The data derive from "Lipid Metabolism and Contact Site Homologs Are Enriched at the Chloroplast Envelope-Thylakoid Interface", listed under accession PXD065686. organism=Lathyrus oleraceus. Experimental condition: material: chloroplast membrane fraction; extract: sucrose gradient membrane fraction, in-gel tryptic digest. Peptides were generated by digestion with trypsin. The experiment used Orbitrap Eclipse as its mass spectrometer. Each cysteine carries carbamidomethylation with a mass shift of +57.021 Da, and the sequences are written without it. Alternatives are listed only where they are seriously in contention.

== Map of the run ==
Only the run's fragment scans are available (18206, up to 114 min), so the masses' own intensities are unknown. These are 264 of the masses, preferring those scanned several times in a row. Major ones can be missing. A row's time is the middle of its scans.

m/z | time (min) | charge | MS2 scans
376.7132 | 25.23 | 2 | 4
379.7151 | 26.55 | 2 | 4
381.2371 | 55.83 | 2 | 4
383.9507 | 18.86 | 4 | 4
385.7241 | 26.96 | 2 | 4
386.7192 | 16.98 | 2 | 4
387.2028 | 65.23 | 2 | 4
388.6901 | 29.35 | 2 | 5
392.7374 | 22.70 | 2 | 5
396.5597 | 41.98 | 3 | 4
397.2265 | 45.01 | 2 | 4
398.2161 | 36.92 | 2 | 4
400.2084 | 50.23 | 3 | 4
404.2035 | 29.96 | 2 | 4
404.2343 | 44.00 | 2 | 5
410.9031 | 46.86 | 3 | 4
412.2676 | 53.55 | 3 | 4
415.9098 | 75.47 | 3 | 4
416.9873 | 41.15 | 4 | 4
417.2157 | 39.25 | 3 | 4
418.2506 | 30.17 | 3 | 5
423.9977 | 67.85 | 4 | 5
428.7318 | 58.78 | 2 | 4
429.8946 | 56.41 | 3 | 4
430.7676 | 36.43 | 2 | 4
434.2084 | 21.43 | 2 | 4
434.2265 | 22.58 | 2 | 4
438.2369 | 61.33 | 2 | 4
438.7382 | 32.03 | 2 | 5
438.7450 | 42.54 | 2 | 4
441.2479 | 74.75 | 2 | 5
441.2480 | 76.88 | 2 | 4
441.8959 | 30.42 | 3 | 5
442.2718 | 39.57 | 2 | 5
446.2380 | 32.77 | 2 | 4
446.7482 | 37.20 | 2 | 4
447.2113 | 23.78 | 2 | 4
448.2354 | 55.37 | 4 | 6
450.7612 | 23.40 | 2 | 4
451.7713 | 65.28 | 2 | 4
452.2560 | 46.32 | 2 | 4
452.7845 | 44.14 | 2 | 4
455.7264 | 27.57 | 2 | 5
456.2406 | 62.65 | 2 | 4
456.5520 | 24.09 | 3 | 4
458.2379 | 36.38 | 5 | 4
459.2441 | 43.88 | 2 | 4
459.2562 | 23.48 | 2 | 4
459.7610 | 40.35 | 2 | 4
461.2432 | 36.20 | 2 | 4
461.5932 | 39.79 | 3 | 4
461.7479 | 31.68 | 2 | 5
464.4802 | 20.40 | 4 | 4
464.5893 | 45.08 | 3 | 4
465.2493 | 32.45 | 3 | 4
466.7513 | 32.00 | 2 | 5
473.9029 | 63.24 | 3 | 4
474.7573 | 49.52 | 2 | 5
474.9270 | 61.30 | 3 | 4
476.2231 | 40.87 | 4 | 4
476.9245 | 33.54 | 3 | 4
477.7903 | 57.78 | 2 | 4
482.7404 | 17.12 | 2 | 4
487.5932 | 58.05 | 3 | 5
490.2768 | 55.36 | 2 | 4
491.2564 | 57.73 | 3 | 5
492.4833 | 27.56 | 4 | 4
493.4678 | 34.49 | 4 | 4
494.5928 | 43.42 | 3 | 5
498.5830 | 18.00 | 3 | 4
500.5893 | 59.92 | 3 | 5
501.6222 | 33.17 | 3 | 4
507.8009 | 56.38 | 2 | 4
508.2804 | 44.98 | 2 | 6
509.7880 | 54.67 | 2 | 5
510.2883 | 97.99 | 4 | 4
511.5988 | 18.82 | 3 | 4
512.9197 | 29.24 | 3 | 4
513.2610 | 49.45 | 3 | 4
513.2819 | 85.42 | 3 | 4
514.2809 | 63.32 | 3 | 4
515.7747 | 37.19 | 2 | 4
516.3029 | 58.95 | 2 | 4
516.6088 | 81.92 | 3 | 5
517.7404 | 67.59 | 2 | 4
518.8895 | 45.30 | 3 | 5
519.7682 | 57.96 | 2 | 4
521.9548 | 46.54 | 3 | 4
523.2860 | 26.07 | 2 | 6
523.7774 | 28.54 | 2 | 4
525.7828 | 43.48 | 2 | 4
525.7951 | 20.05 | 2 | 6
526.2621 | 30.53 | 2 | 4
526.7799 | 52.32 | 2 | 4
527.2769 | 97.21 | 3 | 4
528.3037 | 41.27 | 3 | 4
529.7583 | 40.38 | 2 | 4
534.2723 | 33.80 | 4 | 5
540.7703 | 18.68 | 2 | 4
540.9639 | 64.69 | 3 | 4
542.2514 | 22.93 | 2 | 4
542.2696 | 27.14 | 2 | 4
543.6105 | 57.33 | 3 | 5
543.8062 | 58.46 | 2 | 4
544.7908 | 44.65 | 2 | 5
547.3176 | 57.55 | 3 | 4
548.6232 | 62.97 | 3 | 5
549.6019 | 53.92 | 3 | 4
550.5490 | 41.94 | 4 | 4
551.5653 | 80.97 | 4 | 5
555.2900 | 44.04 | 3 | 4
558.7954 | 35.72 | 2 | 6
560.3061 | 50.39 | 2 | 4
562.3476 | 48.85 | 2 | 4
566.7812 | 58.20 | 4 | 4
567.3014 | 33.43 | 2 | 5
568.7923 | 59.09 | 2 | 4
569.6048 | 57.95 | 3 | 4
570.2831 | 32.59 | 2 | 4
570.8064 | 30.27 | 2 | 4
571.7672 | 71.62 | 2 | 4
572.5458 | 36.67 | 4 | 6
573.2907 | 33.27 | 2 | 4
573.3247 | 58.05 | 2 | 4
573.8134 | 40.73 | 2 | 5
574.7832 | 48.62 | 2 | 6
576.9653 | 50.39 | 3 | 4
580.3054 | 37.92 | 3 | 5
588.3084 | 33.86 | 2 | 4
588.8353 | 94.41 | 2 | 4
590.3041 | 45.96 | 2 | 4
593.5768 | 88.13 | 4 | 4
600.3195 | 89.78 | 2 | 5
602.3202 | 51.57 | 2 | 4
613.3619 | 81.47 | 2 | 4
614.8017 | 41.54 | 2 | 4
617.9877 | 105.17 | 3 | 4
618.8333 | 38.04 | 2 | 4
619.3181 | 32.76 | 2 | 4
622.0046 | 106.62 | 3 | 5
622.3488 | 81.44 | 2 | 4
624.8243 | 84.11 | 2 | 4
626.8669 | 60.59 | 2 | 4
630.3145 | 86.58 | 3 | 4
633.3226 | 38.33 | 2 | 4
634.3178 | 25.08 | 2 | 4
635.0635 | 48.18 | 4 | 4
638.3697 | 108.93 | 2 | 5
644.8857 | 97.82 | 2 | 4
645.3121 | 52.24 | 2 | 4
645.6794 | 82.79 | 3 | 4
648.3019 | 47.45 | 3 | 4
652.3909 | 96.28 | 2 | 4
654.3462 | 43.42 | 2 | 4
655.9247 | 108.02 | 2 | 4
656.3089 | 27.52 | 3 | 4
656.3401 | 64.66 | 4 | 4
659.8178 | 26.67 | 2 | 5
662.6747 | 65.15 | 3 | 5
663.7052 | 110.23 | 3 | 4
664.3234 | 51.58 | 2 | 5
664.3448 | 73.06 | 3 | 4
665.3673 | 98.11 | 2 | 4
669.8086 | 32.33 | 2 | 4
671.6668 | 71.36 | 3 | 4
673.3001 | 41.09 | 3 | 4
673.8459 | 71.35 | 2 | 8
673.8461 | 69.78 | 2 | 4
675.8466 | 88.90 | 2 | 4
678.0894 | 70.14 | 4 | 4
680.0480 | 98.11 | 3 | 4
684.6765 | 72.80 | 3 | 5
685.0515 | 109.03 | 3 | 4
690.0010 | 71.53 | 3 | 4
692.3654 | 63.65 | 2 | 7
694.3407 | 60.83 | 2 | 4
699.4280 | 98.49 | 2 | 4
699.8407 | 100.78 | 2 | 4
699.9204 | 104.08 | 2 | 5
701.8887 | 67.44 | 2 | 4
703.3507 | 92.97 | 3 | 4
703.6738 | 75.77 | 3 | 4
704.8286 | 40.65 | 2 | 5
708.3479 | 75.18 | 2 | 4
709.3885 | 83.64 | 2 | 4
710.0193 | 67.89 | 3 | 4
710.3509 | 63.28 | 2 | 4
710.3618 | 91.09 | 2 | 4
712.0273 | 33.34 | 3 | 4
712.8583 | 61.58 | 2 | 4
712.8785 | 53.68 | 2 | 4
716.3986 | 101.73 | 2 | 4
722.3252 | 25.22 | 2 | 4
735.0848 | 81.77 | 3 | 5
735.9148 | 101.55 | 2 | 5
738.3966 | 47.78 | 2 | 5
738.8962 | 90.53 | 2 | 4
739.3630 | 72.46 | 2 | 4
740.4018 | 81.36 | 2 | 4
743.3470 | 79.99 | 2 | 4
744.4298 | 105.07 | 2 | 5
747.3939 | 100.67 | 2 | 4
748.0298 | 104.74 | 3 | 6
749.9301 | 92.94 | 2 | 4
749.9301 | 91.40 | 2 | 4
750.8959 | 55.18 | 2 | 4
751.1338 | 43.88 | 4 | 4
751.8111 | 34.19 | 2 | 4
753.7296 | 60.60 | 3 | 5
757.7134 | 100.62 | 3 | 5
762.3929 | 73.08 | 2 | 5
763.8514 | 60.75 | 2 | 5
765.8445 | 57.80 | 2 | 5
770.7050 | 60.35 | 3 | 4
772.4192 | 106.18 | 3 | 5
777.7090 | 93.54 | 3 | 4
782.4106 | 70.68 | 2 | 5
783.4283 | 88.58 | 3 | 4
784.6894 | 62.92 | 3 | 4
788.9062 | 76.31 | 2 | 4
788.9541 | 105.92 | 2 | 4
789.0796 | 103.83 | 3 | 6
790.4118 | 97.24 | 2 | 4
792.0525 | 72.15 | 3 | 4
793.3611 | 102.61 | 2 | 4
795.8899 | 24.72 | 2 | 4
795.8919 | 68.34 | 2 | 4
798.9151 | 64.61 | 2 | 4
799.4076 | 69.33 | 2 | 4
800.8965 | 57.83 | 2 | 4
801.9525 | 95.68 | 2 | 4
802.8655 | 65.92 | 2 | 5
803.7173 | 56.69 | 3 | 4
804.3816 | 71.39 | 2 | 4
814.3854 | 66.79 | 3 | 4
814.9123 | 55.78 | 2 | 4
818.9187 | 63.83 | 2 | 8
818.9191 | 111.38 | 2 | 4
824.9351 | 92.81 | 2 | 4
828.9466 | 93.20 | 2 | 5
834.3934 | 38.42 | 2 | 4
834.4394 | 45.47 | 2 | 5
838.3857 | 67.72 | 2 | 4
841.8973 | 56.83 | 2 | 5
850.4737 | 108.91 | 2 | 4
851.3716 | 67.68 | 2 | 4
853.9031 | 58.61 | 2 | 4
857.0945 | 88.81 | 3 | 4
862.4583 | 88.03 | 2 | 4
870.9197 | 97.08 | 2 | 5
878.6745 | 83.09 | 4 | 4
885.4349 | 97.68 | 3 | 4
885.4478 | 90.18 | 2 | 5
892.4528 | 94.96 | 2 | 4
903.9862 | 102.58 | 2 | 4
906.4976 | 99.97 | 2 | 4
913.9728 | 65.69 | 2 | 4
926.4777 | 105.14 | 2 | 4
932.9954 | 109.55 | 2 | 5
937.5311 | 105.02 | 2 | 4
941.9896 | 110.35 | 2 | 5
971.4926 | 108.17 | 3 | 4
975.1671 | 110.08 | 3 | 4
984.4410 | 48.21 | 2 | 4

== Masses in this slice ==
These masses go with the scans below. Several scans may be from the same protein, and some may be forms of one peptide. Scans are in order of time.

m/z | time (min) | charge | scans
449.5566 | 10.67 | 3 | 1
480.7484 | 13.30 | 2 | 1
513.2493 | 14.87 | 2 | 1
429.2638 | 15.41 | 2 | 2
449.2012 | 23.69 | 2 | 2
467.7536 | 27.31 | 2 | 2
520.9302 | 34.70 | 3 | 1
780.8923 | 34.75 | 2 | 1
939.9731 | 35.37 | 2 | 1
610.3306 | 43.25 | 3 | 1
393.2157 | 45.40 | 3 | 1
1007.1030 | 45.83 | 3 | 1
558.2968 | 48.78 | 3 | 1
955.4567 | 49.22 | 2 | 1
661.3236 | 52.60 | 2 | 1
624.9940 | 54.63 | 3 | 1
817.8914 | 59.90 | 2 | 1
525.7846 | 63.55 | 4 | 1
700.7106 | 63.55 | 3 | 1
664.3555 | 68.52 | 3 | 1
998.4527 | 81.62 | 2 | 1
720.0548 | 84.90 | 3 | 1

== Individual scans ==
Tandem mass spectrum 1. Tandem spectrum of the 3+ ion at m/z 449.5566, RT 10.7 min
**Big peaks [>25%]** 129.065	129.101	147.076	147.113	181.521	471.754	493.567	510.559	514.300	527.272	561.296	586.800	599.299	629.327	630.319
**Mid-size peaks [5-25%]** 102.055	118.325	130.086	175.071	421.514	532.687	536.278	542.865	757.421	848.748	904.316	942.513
Peak assignments: y12^2+ 586.80; y7 629.33; y6 514.30; y13^2+ 630.32; y1-H2O 129.10; a2 147.08; y1 147.11; y10^2+ 471.75; y11-H2O^2+ 527.27; y11^2+ 536.28; y1-NH3 130.09; y10 942.51; y8 757.42; immonium E 102.06; b2 175.07
Best candidate: SSTENAKN(deam)GGGPVK
Match confidence: firm, 99%
From: Allyl alcohol dehydrogenase-like protein (KIW84_025105, A0A9D4YIK9)

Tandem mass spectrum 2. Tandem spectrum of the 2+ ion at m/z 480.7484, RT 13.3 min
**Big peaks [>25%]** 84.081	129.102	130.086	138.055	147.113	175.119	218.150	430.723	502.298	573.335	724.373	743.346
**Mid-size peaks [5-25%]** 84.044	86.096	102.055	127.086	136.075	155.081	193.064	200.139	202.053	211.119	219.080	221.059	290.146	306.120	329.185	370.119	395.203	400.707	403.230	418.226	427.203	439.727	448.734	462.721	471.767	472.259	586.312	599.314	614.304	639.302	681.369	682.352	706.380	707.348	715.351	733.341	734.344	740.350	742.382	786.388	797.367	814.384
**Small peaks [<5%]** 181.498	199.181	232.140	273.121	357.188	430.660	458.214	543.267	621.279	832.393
Peak assignments: b6 743.35; y1-H2O 129.10; y2 218.15; immonium K-NH3 84.08; y1 147.11; y1-NH3 130.09; a6 715.35; b5 614.30; b7 814.38; a7 786.39; y4 418.23; immonium E-H2O 84.04; a5 586.31; y2-H2O 200.14; b2-NH3 211.12; immonium E 102.06; y3-H2O 329.19; b4 543.27; b3 357.19
Best candidate: AREWAEAK
Match confidence: firm, 99%
From: Protein TIC 100 (KIW84_057159, A0A9D4X3G5)

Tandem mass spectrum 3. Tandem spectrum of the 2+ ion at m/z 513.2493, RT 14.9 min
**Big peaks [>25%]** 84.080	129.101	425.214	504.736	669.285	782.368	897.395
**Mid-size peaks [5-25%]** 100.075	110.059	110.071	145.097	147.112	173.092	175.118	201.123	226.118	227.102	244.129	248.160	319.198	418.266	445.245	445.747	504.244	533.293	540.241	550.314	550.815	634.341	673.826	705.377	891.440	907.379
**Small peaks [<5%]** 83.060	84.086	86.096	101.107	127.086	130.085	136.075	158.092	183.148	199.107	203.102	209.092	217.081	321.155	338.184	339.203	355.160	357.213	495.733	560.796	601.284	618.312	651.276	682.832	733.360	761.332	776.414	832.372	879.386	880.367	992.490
Peak assignments: immonium K-NH3 84.08; y7 897.40; y6 782.37; y5 669.29; y3 425.21; p-NH3^2+ 504.74; y4 540.24; b2-H2O 226.12; b2 244.13; b2-NH3 227.10; y1 175.12; p-H2O^2+ 504.24; immonium Y 136.08; b3 357.21; immonium L/I 86.10; a1 101.11; b5 601.28; y5-H2O 651.28; y7-NH3 880.37; y2-NH3 321.16; y2 338.18; y7-H2O 879.39; y1-NH3 158.09; b3-H2O 339.20
Best candidate: KDIEDSYR
Match confidence: firm, 99%
From: Protein TIC 100 (KIW84_057159, A0A9D4X3G5)

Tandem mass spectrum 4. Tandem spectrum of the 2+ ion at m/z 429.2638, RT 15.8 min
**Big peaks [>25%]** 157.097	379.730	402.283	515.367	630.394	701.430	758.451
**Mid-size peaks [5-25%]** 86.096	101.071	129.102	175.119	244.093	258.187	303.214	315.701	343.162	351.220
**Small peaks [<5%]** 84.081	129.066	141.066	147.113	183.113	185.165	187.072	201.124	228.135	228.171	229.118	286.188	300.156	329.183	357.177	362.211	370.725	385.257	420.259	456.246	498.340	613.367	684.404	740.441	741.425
Peak assignments: y7 758.45; y7^2+ 379.73; y5 630.39; y4 515.37; y3 402.28; y6 701.43; b2 157.10; y1 175.12; y6^2+ 351.22; y5^2+ 315.70; a2 129.10; y2 303.21; b4 343.16; internal GAD 244.09; immonium L/I 86.10; internal GA-CO 101.07; y4^2+ 258.19; internal GADI 357.18; y7-NH3 741.43; internal DI-CO 201.12; b3 228.14; y2-NH3 286.19; internal GA 129.07; b5 456.25; y7-H2O 740.44; y3-NH3 385.26; y5-NH3 613.37; immonium K-NH3 84.08; p-H2O^2+ 420.26; y4-NH3 498.34; internal VK 228.17; internal AD 187.07; internal ADI 300.16; y7-H2O^2+ 370.73; y6-NH3 684.40; internal DI 229.12
Best candidate: VGADIVKR
Match confidence: firm, 99%
From: RuBisCO large subunit-binding protein subunit beta, chloroplastic (P08927)

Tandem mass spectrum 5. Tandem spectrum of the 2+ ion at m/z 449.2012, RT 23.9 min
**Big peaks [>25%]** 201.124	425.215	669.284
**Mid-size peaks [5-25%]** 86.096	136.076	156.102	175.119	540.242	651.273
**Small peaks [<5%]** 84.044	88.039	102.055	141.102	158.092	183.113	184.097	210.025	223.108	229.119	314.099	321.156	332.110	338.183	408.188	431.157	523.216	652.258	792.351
Relative to scan 3, the neutral mass is about 128.10 Da lighter. Recurring here: that scan's y1, y2, y3, y4 and y5. Moved by the same mass: that scan's b3 to 229.12 (b2 here).
Peak assignments: a2 201.12; y5 669.28; y3 425.22; y4 540.24; immonium L/I 86.10; y5-H2O 651.27; y1 175.12; immonium Y 136.08; b2 229.12; y2-NH3 321.16; y2 338.18; y1-NH3 158.09; y5-NH3 652.26; a1 88.04; y3-NH3 408.19; internal EDS-H2O 314.10; immonium E-H2O 84.04; y4-NH3 523.22; immonium E 102.06; internal EDS 332.11
Best candidate: DIEDSYR
Match confidence: firm, 99%
From: Protein TIC 100 (KIW84_057159, A0A9D4X3G5)

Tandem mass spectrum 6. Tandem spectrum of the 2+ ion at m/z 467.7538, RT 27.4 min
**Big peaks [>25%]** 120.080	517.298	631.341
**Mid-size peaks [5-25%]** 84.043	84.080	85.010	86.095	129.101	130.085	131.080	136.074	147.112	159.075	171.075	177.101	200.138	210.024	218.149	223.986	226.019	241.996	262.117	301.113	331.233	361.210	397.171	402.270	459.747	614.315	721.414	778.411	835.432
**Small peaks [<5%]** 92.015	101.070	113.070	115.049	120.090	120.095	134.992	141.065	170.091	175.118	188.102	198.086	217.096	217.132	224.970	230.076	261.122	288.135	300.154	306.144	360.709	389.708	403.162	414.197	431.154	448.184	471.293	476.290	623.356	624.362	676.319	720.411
Peak assignments: immonium F 120.08; b6 631.34; y6 778.41; a2 129.10; y7 835.43; immonium L/I 86.10; y5-NH3 614.32; immonium E-H2O 84.04; y6^2+ 389.71; y1 175.12
Best candidate: VGFVIDER
Match confidence: good, 90%
From: DNA 3'-5' helicase (KIW84_063789, A0A9D5A789)
Probably co-isolated: TGFNDAIAK [z=2] - y1 147.11; b2 159.08; y2 218.15; b3 306.14; y3 331.23; y4 402.27; y5 517.30

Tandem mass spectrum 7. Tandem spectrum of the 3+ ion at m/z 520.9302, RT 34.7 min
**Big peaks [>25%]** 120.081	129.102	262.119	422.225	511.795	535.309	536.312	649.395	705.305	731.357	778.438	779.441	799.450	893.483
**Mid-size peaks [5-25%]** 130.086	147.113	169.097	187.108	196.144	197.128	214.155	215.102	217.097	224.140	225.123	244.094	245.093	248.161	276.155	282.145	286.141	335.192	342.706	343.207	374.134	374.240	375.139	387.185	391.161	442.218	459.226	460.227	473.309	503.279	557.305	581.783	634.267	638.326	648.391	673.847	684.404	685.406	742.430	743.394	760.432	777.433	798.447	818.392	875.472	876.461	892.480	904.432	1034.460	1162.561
Peak assignments: y6 705.31; y13^2+ 731.36; y1-H2O 129.10; y9 1034.46; y8^2+ 460.23; y1 147.11; y5 634.27; y10^2+ 581.78; b7 743.39; b2 215.10; y12^2+ 673.85; a2 187.11; y1-NH3 130.09; y10 1162.56; y2 276.16; y3-H2O 387.19; y7 818.39; y11^2+ 638.33; b3 286.14
Best candidate: VDAIKDTLANDEEK
Match confidence: firm, 99%
From: RuBisCO large subunit-binding protein subunit beta, chloroplastic (P08927)
Probably co-isolated: FNEIISSTK [z=2] - y2 248.16; b2 262.12; y3 335.19; b3 391.16; y4 422.23; y5 535.31; y6 648.39; y7 777.43

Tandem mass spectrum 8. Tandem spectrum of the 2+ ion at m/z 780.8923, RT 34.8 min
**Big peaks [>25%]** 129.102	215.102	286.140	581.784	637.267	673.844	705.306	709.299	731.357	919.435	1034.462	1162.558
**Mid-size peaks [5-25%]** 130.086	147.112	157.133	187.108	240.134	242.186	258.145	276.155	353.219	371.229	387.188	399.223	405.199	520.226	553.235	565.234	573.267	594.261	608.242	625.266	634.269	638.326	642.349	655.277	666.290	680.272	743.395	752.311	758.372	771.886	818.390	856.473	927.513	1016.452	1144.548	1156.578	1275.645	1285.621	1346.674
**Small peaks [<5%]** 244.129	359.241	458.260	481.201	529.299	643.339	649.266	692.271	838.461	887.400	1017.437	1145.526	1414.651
The same neutral mass as scan 7, in a different charge state and at about the same time. The peaks in common include that scan's y6, y7, y9, y10, y10^2+, y11^2+, y12^2+ and y13^2+.
Peak assignments: y9 1034.46; b3 286.14; y10 1162.56; y10^2+ 581.78; y1-H2O 129.10; y8 919.44; b2 215.10; y12^2+ 673.84; y6 705.31; y13^2+ 731.36; a4 371.23; y7 818.39; y5 634.27; p-H2O^2+ 771.89; a3 258.15; y2 276.16; b6 642.35; y9-H2O 1016.45; y1 147.11; y3-H2O 387.19; y4 520.23; y3 405.20; b4 399.22; y11^2+ 638.33; b8 856.47; y11 1275.65; b11 1156.58; y1-NH3 130.09; y10-H2O 1144.55; b9 927.51; internal IK 242.19; b7 743.40; a2 187.11; b12 1285.62; y12 1346.67; y10-NH3^2+ 573.27; y9-NH3 1017.44; b8-H2O 838.46; y10-NH3 1145.53; internal KD 244.13; internal IKDT 458.26
Best candidate: VDAIKDTLANDEEK
Match confidence: firm, 99%
From: RuBisCO large subunit-binding protein subunit beta, chloroplastic (P08927)

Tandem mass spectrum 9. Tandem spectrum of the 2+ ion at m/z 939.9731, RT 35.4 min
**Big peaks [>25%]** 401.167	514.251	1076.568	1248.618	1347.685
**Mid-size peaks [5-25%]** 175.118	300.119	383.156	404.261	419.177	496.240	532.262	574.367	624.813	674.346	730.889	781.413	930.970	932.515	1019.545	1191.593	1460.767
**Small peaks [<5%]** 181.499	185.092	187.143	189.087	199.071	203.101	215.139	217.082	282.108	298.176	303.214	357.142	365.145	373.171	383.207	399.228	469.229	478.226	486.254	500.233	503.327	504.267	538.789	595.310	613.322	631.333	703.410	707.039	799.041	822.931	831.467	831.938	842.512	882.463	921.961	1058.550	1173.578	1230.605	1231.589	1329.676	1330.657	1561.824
Peak assignments: y12 1248.62; y13 1347.69; b4-H2O 401.17; y10 1076.57; b5-H2O 514.25; y11 1191.59; y14 1460.77; y13^2+ 674.35; b4 419.18; b5 532.26; y5 574.37; b3-H2O 300.12; y3 404.26; y12^2+ 624.81; y8 932.52; y9 1019.55; p-H2O^2+ 930.97; y14^2+ 730.89; y1 175.12; y15^2+ 781.41; y12-H2O 1230.61; b2 217.08; y7 831.47; y13-H2O 1329.68; a5 504.27; y6 703.41; y17^2+ 882.46; y16^2+ 831.94; y12-NH3 1231.59; y15 1561.82; b6 631.33; y2 303.21; y10^2+ 538.79; internal TI-CO 187.14; b6-H2O 613.32; a2 189.09; internal TT-H2O 185.09; y4 503.33; y13-NH3 1330.66; internal TI 215.14; y11-H2O 1173.58; y16-H2O^2+ 822.93; y10-H2O 1058.55; b2-H2O 199.07; internal TT 203.10
Best candidate: DTTTIVGDGSTQEAVTKR
Match confidence: firm, 99%
From: a variant or close relative of RuBisCO large subunit-binding protein subunit beta, chloroplastic (P08927)

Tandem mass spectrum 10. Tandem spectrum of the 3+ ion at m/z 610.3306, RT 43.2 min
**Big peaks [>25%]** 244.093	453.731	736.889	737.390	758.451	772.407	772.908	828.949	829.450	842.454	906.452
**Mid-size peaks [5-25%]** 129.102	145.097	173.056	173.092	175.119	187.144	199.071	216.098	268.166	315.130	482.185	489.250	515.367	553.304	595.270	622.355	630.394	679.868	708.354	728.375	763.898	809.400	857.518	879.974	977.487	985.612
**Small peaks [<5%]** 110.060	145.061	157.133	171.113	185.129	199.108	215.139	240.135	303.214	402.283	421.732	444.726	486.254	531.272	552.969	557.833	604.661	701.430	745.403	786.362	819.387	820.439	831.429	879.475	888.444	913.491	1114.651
Compared with scan 4, this peptide measures about 971.46 Da heavier. The peaks in common include that scan's y1, y2, y3, y4, y5, y6 and y7.
Peak assignments: y14^2+ M+1 772.91; y15^2+ M+1 829.45; y14^2+ 772.41; y7 758.45; y13^2+ M+1 737.39; y15^2+ 828.95; y13^2+ 736.89; y8 857.52; b3-H2O 268.17; y12^2+ 679.87; a2 145.10; y4 515.37; y1 175.12; b2 173.09; y9 985.61; y15^3+ M+1 553.30; y13-NH3^2+ 728.38; y5 630.39; y11^2+ 622.36; y15-NH3^2+ 820.44; y6 701.43; y3 402.28; y15^3+ 552.97; y10 1114.65; y10^2+ 557.83; y16^2+ 879.48; internal EEKV 486.25; y2 303.21; p-NH3^3+ 604.66
Best candidate: ATLANDEEKVGADIVKR
Match confidence: firm, 99%
From: a variant or close relative of RuBisCO large subunit-binding protein subunit beta, chloroplastic (P08927)
Probably co-isolated: DGAAPTLIM(ox)CR [z=2] - b2 173.06; b3 244.09; b4 315.13; y3 482.19; y4 595.27; y5 708.35; y6 809.40; y7 906.45; y8 977.49

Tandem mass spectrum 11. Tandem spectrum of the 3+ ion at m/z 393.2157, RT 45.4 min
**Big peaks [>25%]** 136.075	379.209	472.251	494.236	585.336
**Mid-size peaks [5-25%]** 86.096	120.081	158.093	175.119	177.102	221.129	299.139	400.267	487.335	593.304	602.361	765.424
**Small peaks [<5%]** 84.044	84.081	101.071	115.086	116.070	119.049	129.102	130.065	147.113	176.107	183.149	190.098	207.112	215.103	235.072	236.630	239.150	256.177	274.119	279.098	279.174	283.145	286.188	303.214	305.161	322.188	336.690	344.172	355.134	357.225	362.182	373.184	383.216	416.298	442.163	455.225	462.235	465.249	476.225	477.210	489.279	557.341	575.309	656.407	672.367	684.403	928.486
Peak assignments: b4 472.25; y4 494.24; b5 585.34; y3 379.21; b2-NH3^2+ 120.08; y1 175.12; y5 593.30; immonium L/I 86.10; y1-NH3 158.09; b2-NH3 239.15; y4-NH3 477.21; a5 557.34; y2-NH3 305.16; y4-H2O 476.23; y2 322.19; b2 256.18; y3-NH3 362.18; internal RTD 373.18; b4^2+ 236.63; b4-NH3 455.23; a6 656.41; internal VD 215.10; b3 357.23; b6 684.40
Best candidate: VRTDIVDGFR
Match confidence: firm, 99%
From: Amine oxidase domain-containing protein (KIW84_015059, A0A9D5BPR0)
Probably co-isolated: TFYYDALKR [z=3] - y2 303.21; y3 416.30; y4 487.34; y5 602.36; y6 765.42; y7 928.49

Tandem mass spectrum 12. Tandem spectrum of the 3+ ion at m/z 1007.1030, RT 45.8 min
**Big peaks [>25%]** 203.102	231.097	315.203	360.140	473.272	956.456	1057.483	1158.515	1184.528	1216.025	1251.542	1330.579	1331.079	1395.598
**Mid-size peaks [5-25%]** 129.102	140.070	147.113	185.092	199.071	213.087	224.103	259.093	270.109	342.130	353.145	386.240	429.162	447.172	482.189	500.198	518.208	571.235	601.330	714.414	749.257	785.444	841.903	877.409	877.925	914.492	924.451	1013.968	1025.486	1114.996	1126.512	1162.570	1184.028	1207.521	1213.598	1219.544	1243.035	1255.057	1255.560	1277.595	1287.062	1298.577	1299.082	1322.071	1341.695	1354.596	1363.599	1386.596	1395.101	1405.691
Peak assignments: y3 315.20; b2 231.10; a2 203.10; y24^2+ 1251.54; y26^2+ M+1 1331.08; y23^2+ 1216.03; b3 360.14; y22^2+ 1158.52; y5 473.27; y27^2+ M+1 1395.60; y23-CH4SO^2+ M+1 1184.53; y18^2+ 956.46; y26^2+ 1330.58; y20^2+ 1057.48; y25^2+ 1287.06; y24-CH4SO^2+ 1219.54; y4 386.24; y12 1277.60; b5-H2O 500.20; y26-CH4SO^2+ M+1 1299.08; y6 601.33; y22-CH4SO^2+ 1126.51; b4-H2O 429.16; y25-CH4SO^2+ M+1 1255.56; y23-CH4SO^2+ 1184.03; y21^2+ 1115.00; b4 447.17; y27-NH3^2+ 1386.60; y8 785.44; y16^2+ 877.41; y7 714.41; b6-H2O 571.24; y13 1405.69; y23-NH3^2+ 1207.52; y12-CH4SO 1213.60; y20-CH4SO^2+ 1025.49; y27^2+ 1395.10; y11 1162.57; y24-NH3^2+ 1243.04; b3-H2O 342.13; y15^2+ 841.90; y19^2+ 1013.97; b5 518.21; y9 914.49; y1-H2O 129.10; y1 147.11; b2-H2O 213.09; y13-CH4SO 1341.70; y25-CH4SO^2+ 1255.06; y26-CH4SO^2+ 1298.58; internal EE 259.09; y26-NH3^2+ 1322.07; y18-CH4SO^2+ 924.45
Best candidate: TEESAADSDSDSAANYKDTM(ox)EALQSAPAK
Match confidence: firm, 99%
From: Protein TIC 100 (KIW84_057159, A0A9D4X3G5)

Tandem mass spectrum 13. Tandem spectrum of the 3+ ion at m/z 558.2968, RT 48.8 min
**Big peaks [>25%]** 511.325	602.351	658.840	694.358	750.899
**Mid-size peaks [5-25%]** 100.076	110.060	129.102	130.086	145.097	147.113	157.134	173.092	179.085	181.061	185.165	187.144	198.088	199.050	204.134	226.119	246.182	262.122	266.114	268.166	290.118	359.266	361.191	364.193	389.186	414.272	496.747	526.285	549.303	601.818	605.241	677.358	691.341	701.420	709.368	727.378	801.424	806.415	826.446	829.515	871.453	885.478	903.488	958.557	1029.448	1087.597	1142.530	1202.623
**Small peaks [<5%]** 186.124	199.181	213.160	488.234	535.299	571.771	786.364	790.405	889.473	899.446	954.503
Against scan 10, this peptide measures about 156.10 Da lighter. Shared peaks include that scan's b2. Shifted by that mass: that scan's y2 to 147.11 (y1 here), y3 to 246.18 (y2 here), y4 to 359.27 (y3 here), y7 to 602.35 (y6 here), y8 to 701.42 (y7 here).
Peak assignments: y13^2+ 694.36; y14^2+ 750.90; y12^2+ 658.84; y6 602.35; y7 701.42; a2 145.10; y1-H2O 129.10; y1 147.11; b3-H2O 268.17; y2 246.18; b2 173.09; y8 829.52; y1-NH3 130.09; y11^2+ 601.82; internal IV-CO 185.17; y9 958.56; y15^2+ 801.42; y3 359.27; y11 1202.62; y10 1087.60; internal IV 213.16; y10-H2O^2+ 535.30
Best candidate: ATLANDEEKVGADIVK
Match confidence: firm, 99%
From: a variant or close relative of RuBisCO large subunit-binding protein subunit beta, chloroplastic (P08927)

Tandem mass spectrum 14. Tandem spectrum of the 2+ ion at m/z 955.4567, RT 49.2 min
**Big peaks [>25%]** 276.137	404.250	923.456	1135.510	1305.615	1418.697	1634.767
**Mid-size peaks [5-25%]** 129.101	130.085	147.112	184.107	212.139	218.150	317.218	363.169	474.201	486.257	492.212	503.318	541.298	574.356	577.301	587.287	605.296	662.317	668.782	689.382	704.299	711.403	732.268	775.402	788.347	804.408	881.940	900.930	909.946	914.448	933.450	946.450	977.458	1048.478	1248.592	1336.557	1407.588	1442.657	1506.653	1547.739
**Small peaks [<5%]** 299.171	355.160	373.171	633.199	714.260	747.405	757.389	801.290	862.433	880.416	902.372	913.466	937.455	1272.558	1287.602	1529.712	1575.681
Peak assignments: p-CH4SO^2+ 923.46; y13 1305.62; y11 1135.51; y4 404.25; b2 276.14; y14 1418.70; y16 1634.77; y2 218.15; b2-CH4SO 212.14; y6 574.36; b5 605.30; p-H2O^2+ 946.45; b7 775.40; y12 1248.59; y1-H2O 129.10; y10 1048.48; y9 933.45; b4 492.21; y15 1547.74; b3 363.17; y7 689.38; y5 503.32; y3 317.22; b12^2+ 668.78; y1 147.11; b7-CH4SO 711.40; y17^2+ 881.94; b15-H2O^2+ 788.35; b13^2+ 704.30; b5-CH4SO 541.30; y8 804.41; b14 1506.65; b13 1407.59; a5 577.30; b6 662.32; b9 977.46; b14-CH4SO 1442.66; b12 1336.56; b5-H2O 587.29; b4-H2O 474.20; y1-NH3 130.09; b3-CH4SO 299.17; internal GLSD 373.17; a7 747.41; b9-CH4SO 913.47; b8 862.43; b7-H2O 757.39; b12-CH4SO 1272.56; b15-H2O 1575.68; y13-H2O 1287.60
Best candidate: M(ox)KSELGLSDEDDAVSVAK
Match confidence: firm, 99%
From: Protein TIC 100 (KIW84_057159, A0A9D4X3G5)

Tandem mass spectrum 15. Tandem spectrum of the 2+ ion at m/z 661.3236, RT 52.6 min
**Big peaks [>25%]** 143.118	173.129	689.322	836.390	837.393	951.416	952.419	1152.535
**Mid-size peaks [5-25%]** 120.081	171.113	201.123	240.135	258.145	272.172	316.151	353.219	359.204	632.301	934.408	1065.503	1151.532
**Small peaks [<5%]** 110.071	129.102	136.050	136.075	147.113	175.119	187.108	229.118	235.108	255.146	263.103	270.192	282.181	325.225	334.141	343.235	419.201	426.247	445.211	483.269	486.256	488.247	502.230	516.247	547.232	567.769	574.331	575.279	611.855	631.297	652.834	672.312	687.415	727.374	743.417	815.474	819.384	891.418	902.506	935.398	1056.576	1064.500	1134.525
Peak assignments: y7 689.32; a2 143.12; y9 951.42; internal SI-CO 173.13; y8 836.39; b3 258.15; b3-H2O 240.14; internal SID 316.15; b2 171.11; y6 632.30; y3 359.20; internal SI 201.12; y11 1151.53; y2 272.17; immonium F 120.08; b4-H2O 353.22; internal DF-CO 235.11; y10 1064.50; y5 575.28; y2-NH3 255.15; y1 175.12; y4 488.25; b5 486.26; internal ID 229.12; internal VS 187.11; internal DF 263.10
Best candidate: AVSIDFGGSESPR
Match confidence: firm, 99%
From: Amine oxidase domain-containing protein (KIW84_015059, A0A9D5BPR0)

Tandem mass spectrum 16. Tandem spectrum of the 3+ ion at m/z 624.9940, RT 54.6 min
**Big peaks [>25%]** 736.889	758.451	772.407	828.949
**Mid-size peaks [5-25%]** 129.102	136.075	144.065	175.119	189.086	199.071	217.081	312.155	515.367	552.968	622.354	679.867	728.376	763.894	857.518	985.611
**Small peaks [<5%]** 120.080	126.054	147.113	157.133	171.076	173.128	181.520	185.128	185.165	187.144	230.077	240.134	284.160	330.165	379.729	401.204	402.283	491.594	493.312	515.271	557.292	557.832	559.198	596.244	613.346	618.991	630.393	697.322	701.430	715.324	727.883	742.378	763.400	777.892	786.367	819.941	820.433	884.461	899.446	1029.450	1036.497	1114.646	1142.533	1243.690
Compared with scan 4, this peptide measures about 1015.45 Da heavier. The peaks in common include that scan's y1, y3, y4, y5, y6, y7 and y7^2+.
Peak assignments: y14^2+ 772.41; y13^2+ 736.89; y15^2+ 828.95; y7 758.45; y8 857.52; b3-H2O 312.16; a2 189.09; y12^2+ 679.87; b2 217.08; y14-NH3^2+ 763.89; y4 515.37; y9 985.61; y13-NH3^2+ 728.38; y1 175.12; y11^2+ 622.35; y15^3+ 552.97; b2-H2O 199.07; y10^2+ 557.83; y6 701.43; y5 630.39; y11-H2O^2+ 613.35; y3 402.28; y15-NH3^2+ 820.43; y9^2+ 493.31; b3 330.17; b4 401.20; p-H2O^3+ 618.99; y14-H2O^2+ 763.40; y13-H2O^2+ 727.88; internal LA-CO 157.13; internal ND 230.08; y15-H2O^2+ 819.94; y14^3+ 515.27; y11 1243.69; y7^2+ 379.73; internal LA 185.13
Best candidate: DTLANDEEKVGADIVKR
Match confidence: firm, 99%
From: RuBisCO large subunit-binding protein subunit beta, chloroplastic (P08927)

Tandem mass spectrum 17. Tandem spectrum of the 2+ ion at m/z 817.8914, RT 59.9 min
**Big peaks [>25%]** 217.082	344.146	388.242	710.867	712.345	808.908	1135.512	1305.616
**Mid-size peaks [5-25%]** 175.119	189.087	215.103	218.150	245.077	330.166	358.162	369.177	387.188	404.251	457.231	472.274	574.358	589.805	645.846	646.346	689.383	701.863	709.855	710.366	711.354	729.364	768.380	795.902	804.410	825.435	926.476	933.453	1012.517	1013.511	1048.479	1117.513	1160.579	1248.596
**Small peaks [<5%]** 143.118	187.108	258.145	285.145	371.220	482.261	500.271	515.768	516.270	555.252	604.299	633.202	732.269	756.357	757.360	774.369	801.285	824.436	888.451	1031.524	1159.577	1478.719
Compared with scan 14, this peptide measures about 275.13 Da lighter. Recurring here: that scan's y6, y7, y8, y9, y10, y11, y12 and y13. Moved by the same mass: that scan's b4 to 217.08 (b2 here), b5 to 330.17 (b3 here), b6 to 387.19 (b4 here), b7 to 500.27 (b5 here).
Peak assignments: y11 1135.51; b2 217.08; y13 1305.62; y10 1048.48; y4 404.25; b4 387.19; a2 189.09; y9 933.45; y12 1248.60; y8 804.41; y2 218.15; b4-H2O 369.18; y6 574.36; b3 330.17; y7 689.38; a5 472.27; y14^2+ 709.86; b5 500.27; internal GLS 258.15; y15^2+ 774.37; b5-H2O 482.26
Best candidate: SELGLSDEDDAVSVAK
Match confidence: firm, 99%
From: Protein TIC 100 (KIW84_057159, A0A9D4X3G5)
Probably co-isolated: VDELFSTIPEDGRR [z=2] - y1 175.12; b2 215.10; b3 344.15; y3 388.24; b4 457.23; b5 604.30; y6 729.36

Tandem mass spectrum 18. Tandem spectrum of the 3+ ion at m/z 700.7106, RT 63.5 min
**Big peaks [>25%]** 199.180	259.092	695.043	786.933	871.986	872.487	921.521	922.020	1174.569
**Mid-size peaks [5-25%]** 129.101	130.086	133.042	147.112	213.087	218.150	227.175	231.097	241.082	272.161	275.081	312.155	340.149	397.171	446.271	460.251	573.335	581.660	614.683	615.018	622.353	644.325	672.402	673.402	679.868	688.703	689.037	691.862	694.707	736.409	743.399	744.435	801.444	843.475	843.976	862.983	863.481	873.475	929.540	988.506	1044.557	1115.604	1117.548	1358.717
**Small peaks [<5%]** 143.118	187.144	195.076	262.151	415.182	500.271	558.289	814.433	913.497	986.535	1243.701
Peak assignments: y17^2+ M+1 872.49; y17^2+ 871.99; y18^2+ M+1 922.02; y15^2+ 786.93; b2 259.09; y18^2+ 921.52; p-H2O^3+ M+1 695.04; a2 231.10; b2-H2O 241.08; y6 573.34; b4-H2O 397.17; y14^2+ 736.41; y5 460.25; y16^2+ M+1 843.98; y7 672.40; y11 1115.60; p-H2O^3+ 694.71; y12^2+ 622.35; y1-H2O 129.10; y8 801.44; y13^2+ 679.87; b3-H2O 340.15; y16^2+ 843.48; y18^3+ M+1 615.02; y9 929.54; y17-H2O^2+ M+1 863.48; y1 147.11; y2 218.15; y17^3+ 581.66; y18^3+ 614.68; y3-NH3 272.16; y17-H2O^2+ 862.98; y1-NH3 130.09; y13 1358.72; b4 415.18; y12 1243.70
Best candidate: EEVGLTLDKADKEVLGNAAK
Match confidence: firm, 99%
From: RuBisCO large subunit-binding protein subunit beta, chloroplastic (P08927)

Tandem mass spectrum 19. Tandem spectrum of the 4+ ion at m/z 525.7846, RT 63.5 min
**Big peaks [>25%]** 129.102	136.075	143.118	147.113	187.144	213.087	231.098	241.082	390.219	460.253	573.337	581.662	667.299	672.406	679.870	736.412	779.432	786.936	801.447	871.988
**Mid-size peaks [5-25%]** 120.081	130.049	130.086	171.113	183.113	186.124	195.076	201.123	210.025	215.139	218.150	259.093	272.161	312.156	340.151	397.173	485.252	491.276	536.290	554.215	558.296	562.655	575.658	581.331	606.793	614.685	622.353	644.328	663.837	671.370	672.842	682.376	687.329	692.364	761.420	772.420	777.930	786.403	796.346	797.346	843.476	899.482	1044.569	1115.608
Same neutral mass as scan 18, in a different charge state and at about the same time. The peaks in common include scan 18's y12^2+, y13^2+, y14^2+, y15^2+, y16^2+, y17^2+, y17^3+ and y18^3+.
Peak assignments: y15^2+ 786.94; y6 573.34; y5 460.25; internal GL-CO 143.12; y17^3+ 581.66; y13^2+ 679.87; y14^2+ 736.41; y1-H2O 129.10; y7 672.41; internal LT-CO 187.14; b2-H2O 241.08; y17^2+ 871.99; y8 801.45; y1 147.11; a2 231.10; y12^2+ 622.35; y2-NH3 201.12; y1-NH3 130.09; b4-H2O 397.17; y3-NH3 272.16; b2 259.09; internal LT 215.14; b3-H2O 340.15; internal GL 171.11; y11 1115.61; y16^3+ 562.66; y18^3+ 614.69; y2 218.15; y15-H2O^2+ 777.93; y16^2+ 843.48; y10 1044.57; y14^3+ 491.28
Best candidate: EEVGLTLDKADKEVLGNAAK
Match confidence: firm, 99%
From: RuBisCO large subunit-binding protein subunit beta, chloroplastic (P08927)

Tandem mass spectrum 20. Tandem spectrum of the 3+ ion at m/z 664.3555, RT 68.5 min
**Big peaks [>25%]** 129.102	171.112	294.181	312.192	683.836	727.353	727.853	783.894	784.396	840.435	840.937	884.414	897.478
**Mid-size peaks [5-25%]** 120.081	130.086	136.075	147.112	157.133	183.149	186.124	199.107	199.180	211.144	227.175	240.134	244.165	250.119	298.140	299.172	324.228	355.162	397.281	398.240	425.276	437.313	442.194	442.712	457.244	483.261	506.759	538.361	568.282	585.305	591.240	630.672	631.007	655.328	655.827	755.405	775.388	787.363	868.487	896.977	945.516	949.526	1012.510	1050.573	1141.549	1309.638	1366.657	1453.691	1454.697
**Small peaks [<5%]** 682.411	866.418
Peak assignments: y7 884.41; y14^2+ M+1 784.40; y15^2+ M+1 840.94; y14^2+ 783.89; y13^2+ M+1 727.85; b3 312.19; y13^2+ 727.35; y15^2+ 840.44; y1-H2O 129.10; y16^2+ M+1 897.48; y12^2+ 683.84; a2 171.11; y2 294.18; b4 425.28; internal LI-CO 199.18; internal PL-CO 183.15; b2 199.11; internal PL 211.14; y8 1012.51; y16^2+ 896.98; y17^3+ M+1 631.01; y11^2+ M+1 655.83; immonium Y 136.08; internal PLI 324.23; y4 585.31; y1 147.11; immonium F 120.08; a4 397.28; y11^2+ 655.33; y13 M+1 1454.70; internal LI 227.18; y13 1453.69; y17^3+ 630.67; y1-NH3 130.09; y9 1141.55; y6 787.36; y11 1309.64; internal PAE 298.14; y7^2+ 442.71; b5 538.36; y3 457.24; internal GPAE 355.16; internal PSDQY 591.24; y4-NH3 568.28; y8^2+ 506.76; y12 1366.66; internal PLII 437.31; b7 682.41
Best candidate: TPLIISGPAEKPSDQYFK
Match confidence: firm, 99%
From: a variant or close relative of Protein translocase subunit SecA, chloroplastic (SecA, Q41062)

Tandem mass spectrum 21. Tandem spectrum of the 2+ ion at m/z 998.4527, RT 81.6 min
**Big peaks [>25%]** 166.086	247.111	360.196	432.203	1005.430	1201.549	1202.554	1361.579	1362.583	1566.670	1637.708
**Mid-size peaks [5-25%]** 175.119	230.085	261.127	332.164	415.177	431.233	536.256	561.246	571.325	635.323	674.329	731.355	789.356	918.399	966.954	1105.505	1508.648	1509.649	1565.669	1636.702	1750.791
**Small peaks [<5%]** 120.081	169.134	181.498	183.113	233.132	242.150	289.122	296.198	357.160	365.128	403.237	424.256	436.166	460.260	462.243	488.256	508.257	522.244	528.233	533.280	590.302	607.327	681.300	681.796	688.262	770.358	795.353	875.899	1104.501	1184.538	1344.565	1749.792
Peak assignments: y10 M+1 1202.55; y10 1201.55; y3 432.20; b2 247.11; y11 1361.58; b3 360.20; y8 1005.43; y5 674.33; y13 1565.67; y6 789.36; y4 561.25; b4 431.23; y12 1508.65; b6-CH4SO 571.33; internal M(ox)L 261.13; b6 635.32; y14 1636.70; internal M(ox)LA 332.16; y7 918.40; y3-NH3 415.18; y1 175.12; b7-CH4SO 731.36; a6 607.33; y11-NH3 1344.57; b7 795.35; b3-CH4SO 296.20; y9 1104.50; b5 488.26; y11^2+ M+1 681.80; internal CPV 357.16; y15 1749.79; a5 460.26; internal M(ox)L-CO 233.13; y10-NH3 1184.54; b5-CH4SO 424.26; b2-CH4SO 183.11; internal AGFC 436.17; internal LAG 242.15; a4 403.24; internal GFC 365.13; y11^2+ 681.30; immonium F 120.08; internal PVSED 528.23
Best candidate: VM(ox)LAGFCPVSEDLEPCR
Match confidence: firm, 99%
From: Allyl alcohol dehydrogenase-like protein (KIW84_025105, A0A9D4YIK9)

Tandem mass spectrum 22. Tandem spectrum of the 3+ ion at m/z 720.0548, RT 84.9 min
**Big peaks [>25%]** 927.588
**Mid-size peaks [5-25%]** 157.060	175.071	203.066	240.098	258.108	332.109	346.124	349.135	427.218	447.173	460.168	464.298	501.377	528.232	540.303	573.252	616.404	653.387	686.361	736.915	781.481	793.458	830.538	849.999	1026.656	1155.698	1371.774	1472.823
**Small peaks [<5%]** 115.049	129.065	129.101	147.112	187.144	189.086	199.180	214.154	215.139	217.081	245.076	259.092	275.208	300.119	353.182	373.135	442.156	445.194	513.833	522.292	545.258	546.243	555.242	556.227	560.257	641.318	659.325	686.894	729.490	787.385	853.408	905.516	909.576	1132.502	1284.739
Peak assignments: y8 927.59; y8^2+ 464.30; b4 460.17; b5 573.25; b2 203.07; b3 332.11; y9 1026.66; y14^2+ 793.46; internal EQ 258.11; internal TSEE 447.17; internal EQ-H2O 240.10; y10 1155.70; y13^2+ 736.92; y12 1371.77; y7 830.54; internal SEE 346.12; internal PTIDL 540.30; a2 175.07; internal PTIDLL 653.39; internal EVPT 427.22; y13 1472.82; y15^2+ 850.00; y4 501.38; y5 616.40; y6 729.49; y2 275.21; y8-H2O 909.58; y1-H2O 129.10; b4-H2O 442.16; internal SE 217.08; b5-NH3 556.23; b7 787.39; y16-NH3^2+ 905.52; internal SEEV 445.19; a5 545.26; internal EE 259.09; internal LT 215.14; internal DE 245.08; internal LT-CO 187.14; internal TS 189.09; y11 1284.74; b10 1132.50; b5-H2O 555.24; y1 147.11; internal DEQ 373.14; y9^2+ 513.83
Best candidate: SDEQILTSEEVPTIDLLKK
Match confidence: firm, 99%
From: Amine oxidase domain-containing protein (KIW84_015059, A0A9D5BPR0)

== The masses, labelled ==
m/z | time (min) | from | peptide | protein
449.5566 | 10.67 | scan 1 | SSTENAKN(deam)GGGPVK | Allyl alcohol dehydrogenase-like protein (A0A9D4YIK9)
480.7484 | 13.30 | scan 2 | AREWAEAK | Protein TIC 100 (A0A9D4X3G5)
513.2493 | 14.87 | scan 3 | KDIEDSYR | Protein TIC 100 (A0A9D4X3G5)
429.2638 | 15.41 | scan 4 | VGADIVKR | RuBisCO large subunit-binding protein subunit beta, chloroplastic (P08927)
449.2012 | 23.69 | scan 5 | DIEDSYR | Protein TIC 100 (A0A9D4X3G5)
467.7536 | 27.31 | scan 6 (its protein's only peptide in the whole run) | VGFVIDER | DNA 3'-5' helicase (A0A9D5A789) (rests on one peptide)
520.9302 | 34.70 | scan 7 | VDAIKDTLANDEEK | RuBisCO large subunit-binding protein subunit beta, chloroplastic (P08927)
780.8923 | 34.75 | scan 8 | VDAIKDTLANDEEK | RuBisCO large subunit-binding protein subunit beta, chloroplastic (P08927)
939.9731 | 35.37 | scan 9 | DTTTIVGDGSTQEAVTKR | a variant or close relative of RuBisCO large subunit-binding protein subunit beta, chloroplastic (P08927)
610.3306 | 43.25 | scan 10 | ATLANDEEKVGADIVKR | a variant or close relative of RuBisCO large subunit-binding protein subunit beta, chloroplastic (P08927)
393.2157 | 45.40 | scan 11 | VRTDIVDGFR | Amine oxidase domain-containing protein (A0A9D5BPR0)
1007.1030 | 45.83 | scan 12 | TEESAADSDSDSAANYKDTM(ox)EALQSAPAK | Protein TIC 100 (A0A9D4X3G5)
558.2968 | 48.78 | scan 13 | ATLANDEEKVGADIVK | a variant or close relative of RuBisCO large subunit-binding protein subunit beta, chloroplastic (P08927)
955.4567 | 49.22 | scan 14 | M(ox)KSELGLSDEDDAVSVAK | Protein TIC 100 (A0A9D4X3G5)
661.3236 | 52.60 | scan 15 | AVSIDFGGSESPR | Amine oxidase domain-containing protein (A0A9D5BPR0)
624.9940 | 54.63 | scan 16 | DTLANDEEKVGADIVKR | RuBisCO large subunit-binding protein subunit beta, chloroplastic (P08927)
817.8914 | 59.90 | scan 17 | SELGLSDEDDAVSVAK | Protein TIC 100 (A0A9D4X3G5)
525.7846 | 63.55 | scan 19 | EEVGLTLDKADKEVLGNAAK | RuBisCO large subunit-binding protein subunit beta, chloroplastic (P08927)
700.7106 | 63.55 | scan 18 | EEVGLTLDKADKEVLGNAAK | RuBisCO large subunit-binding protein subunit beta, chloroplastic (P08927)
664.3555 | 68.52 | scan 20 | TPLIISGPAEKPSDQYFK | a variant or close relative of SecA
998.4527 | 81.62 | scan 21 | VM(ox)LAGFCPVSEDLEPCR | Allyl alcohol dehydrogenase-like protein (A0A9D4YIK9)
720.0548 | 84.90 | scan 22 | SDEQILTSEEVPTIDLLKK | Amine oxidase domain-containing protein (A0A9D5BPR0)

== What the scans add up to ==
- Scans 1 and 21: 2 peptides of Allyl alcohol dehydrogenase-like protein (KIW84_025105, A0A9D4YIK9). These scans cover residues 18-31 and 68-84 of its 102 residues.
- Scans 2, 3, 5, 12, 14 and 17: 6 peptides of Protein TIC 100 (KIW84_057159, A0A9D4X3G5). These scans cover residues 52-80, 284-291, 568-575 and 619-636 of its 829 residues.
- Scans 4, 7, 8, 9, 10, 13, 16, 18 and 19: 7 peptides of RuBisCO large subunit-binding protein subunit beta, chloroplastic (P08927) or of its close relatives.
- Scans 11, 15 and 22: 3 peptides of Amine oxidase domain-containing protein (KIW84_015059, A0A9D5BPR0). These scans cover residues 82-91, 173-191 and 264-276 of its 330 residues.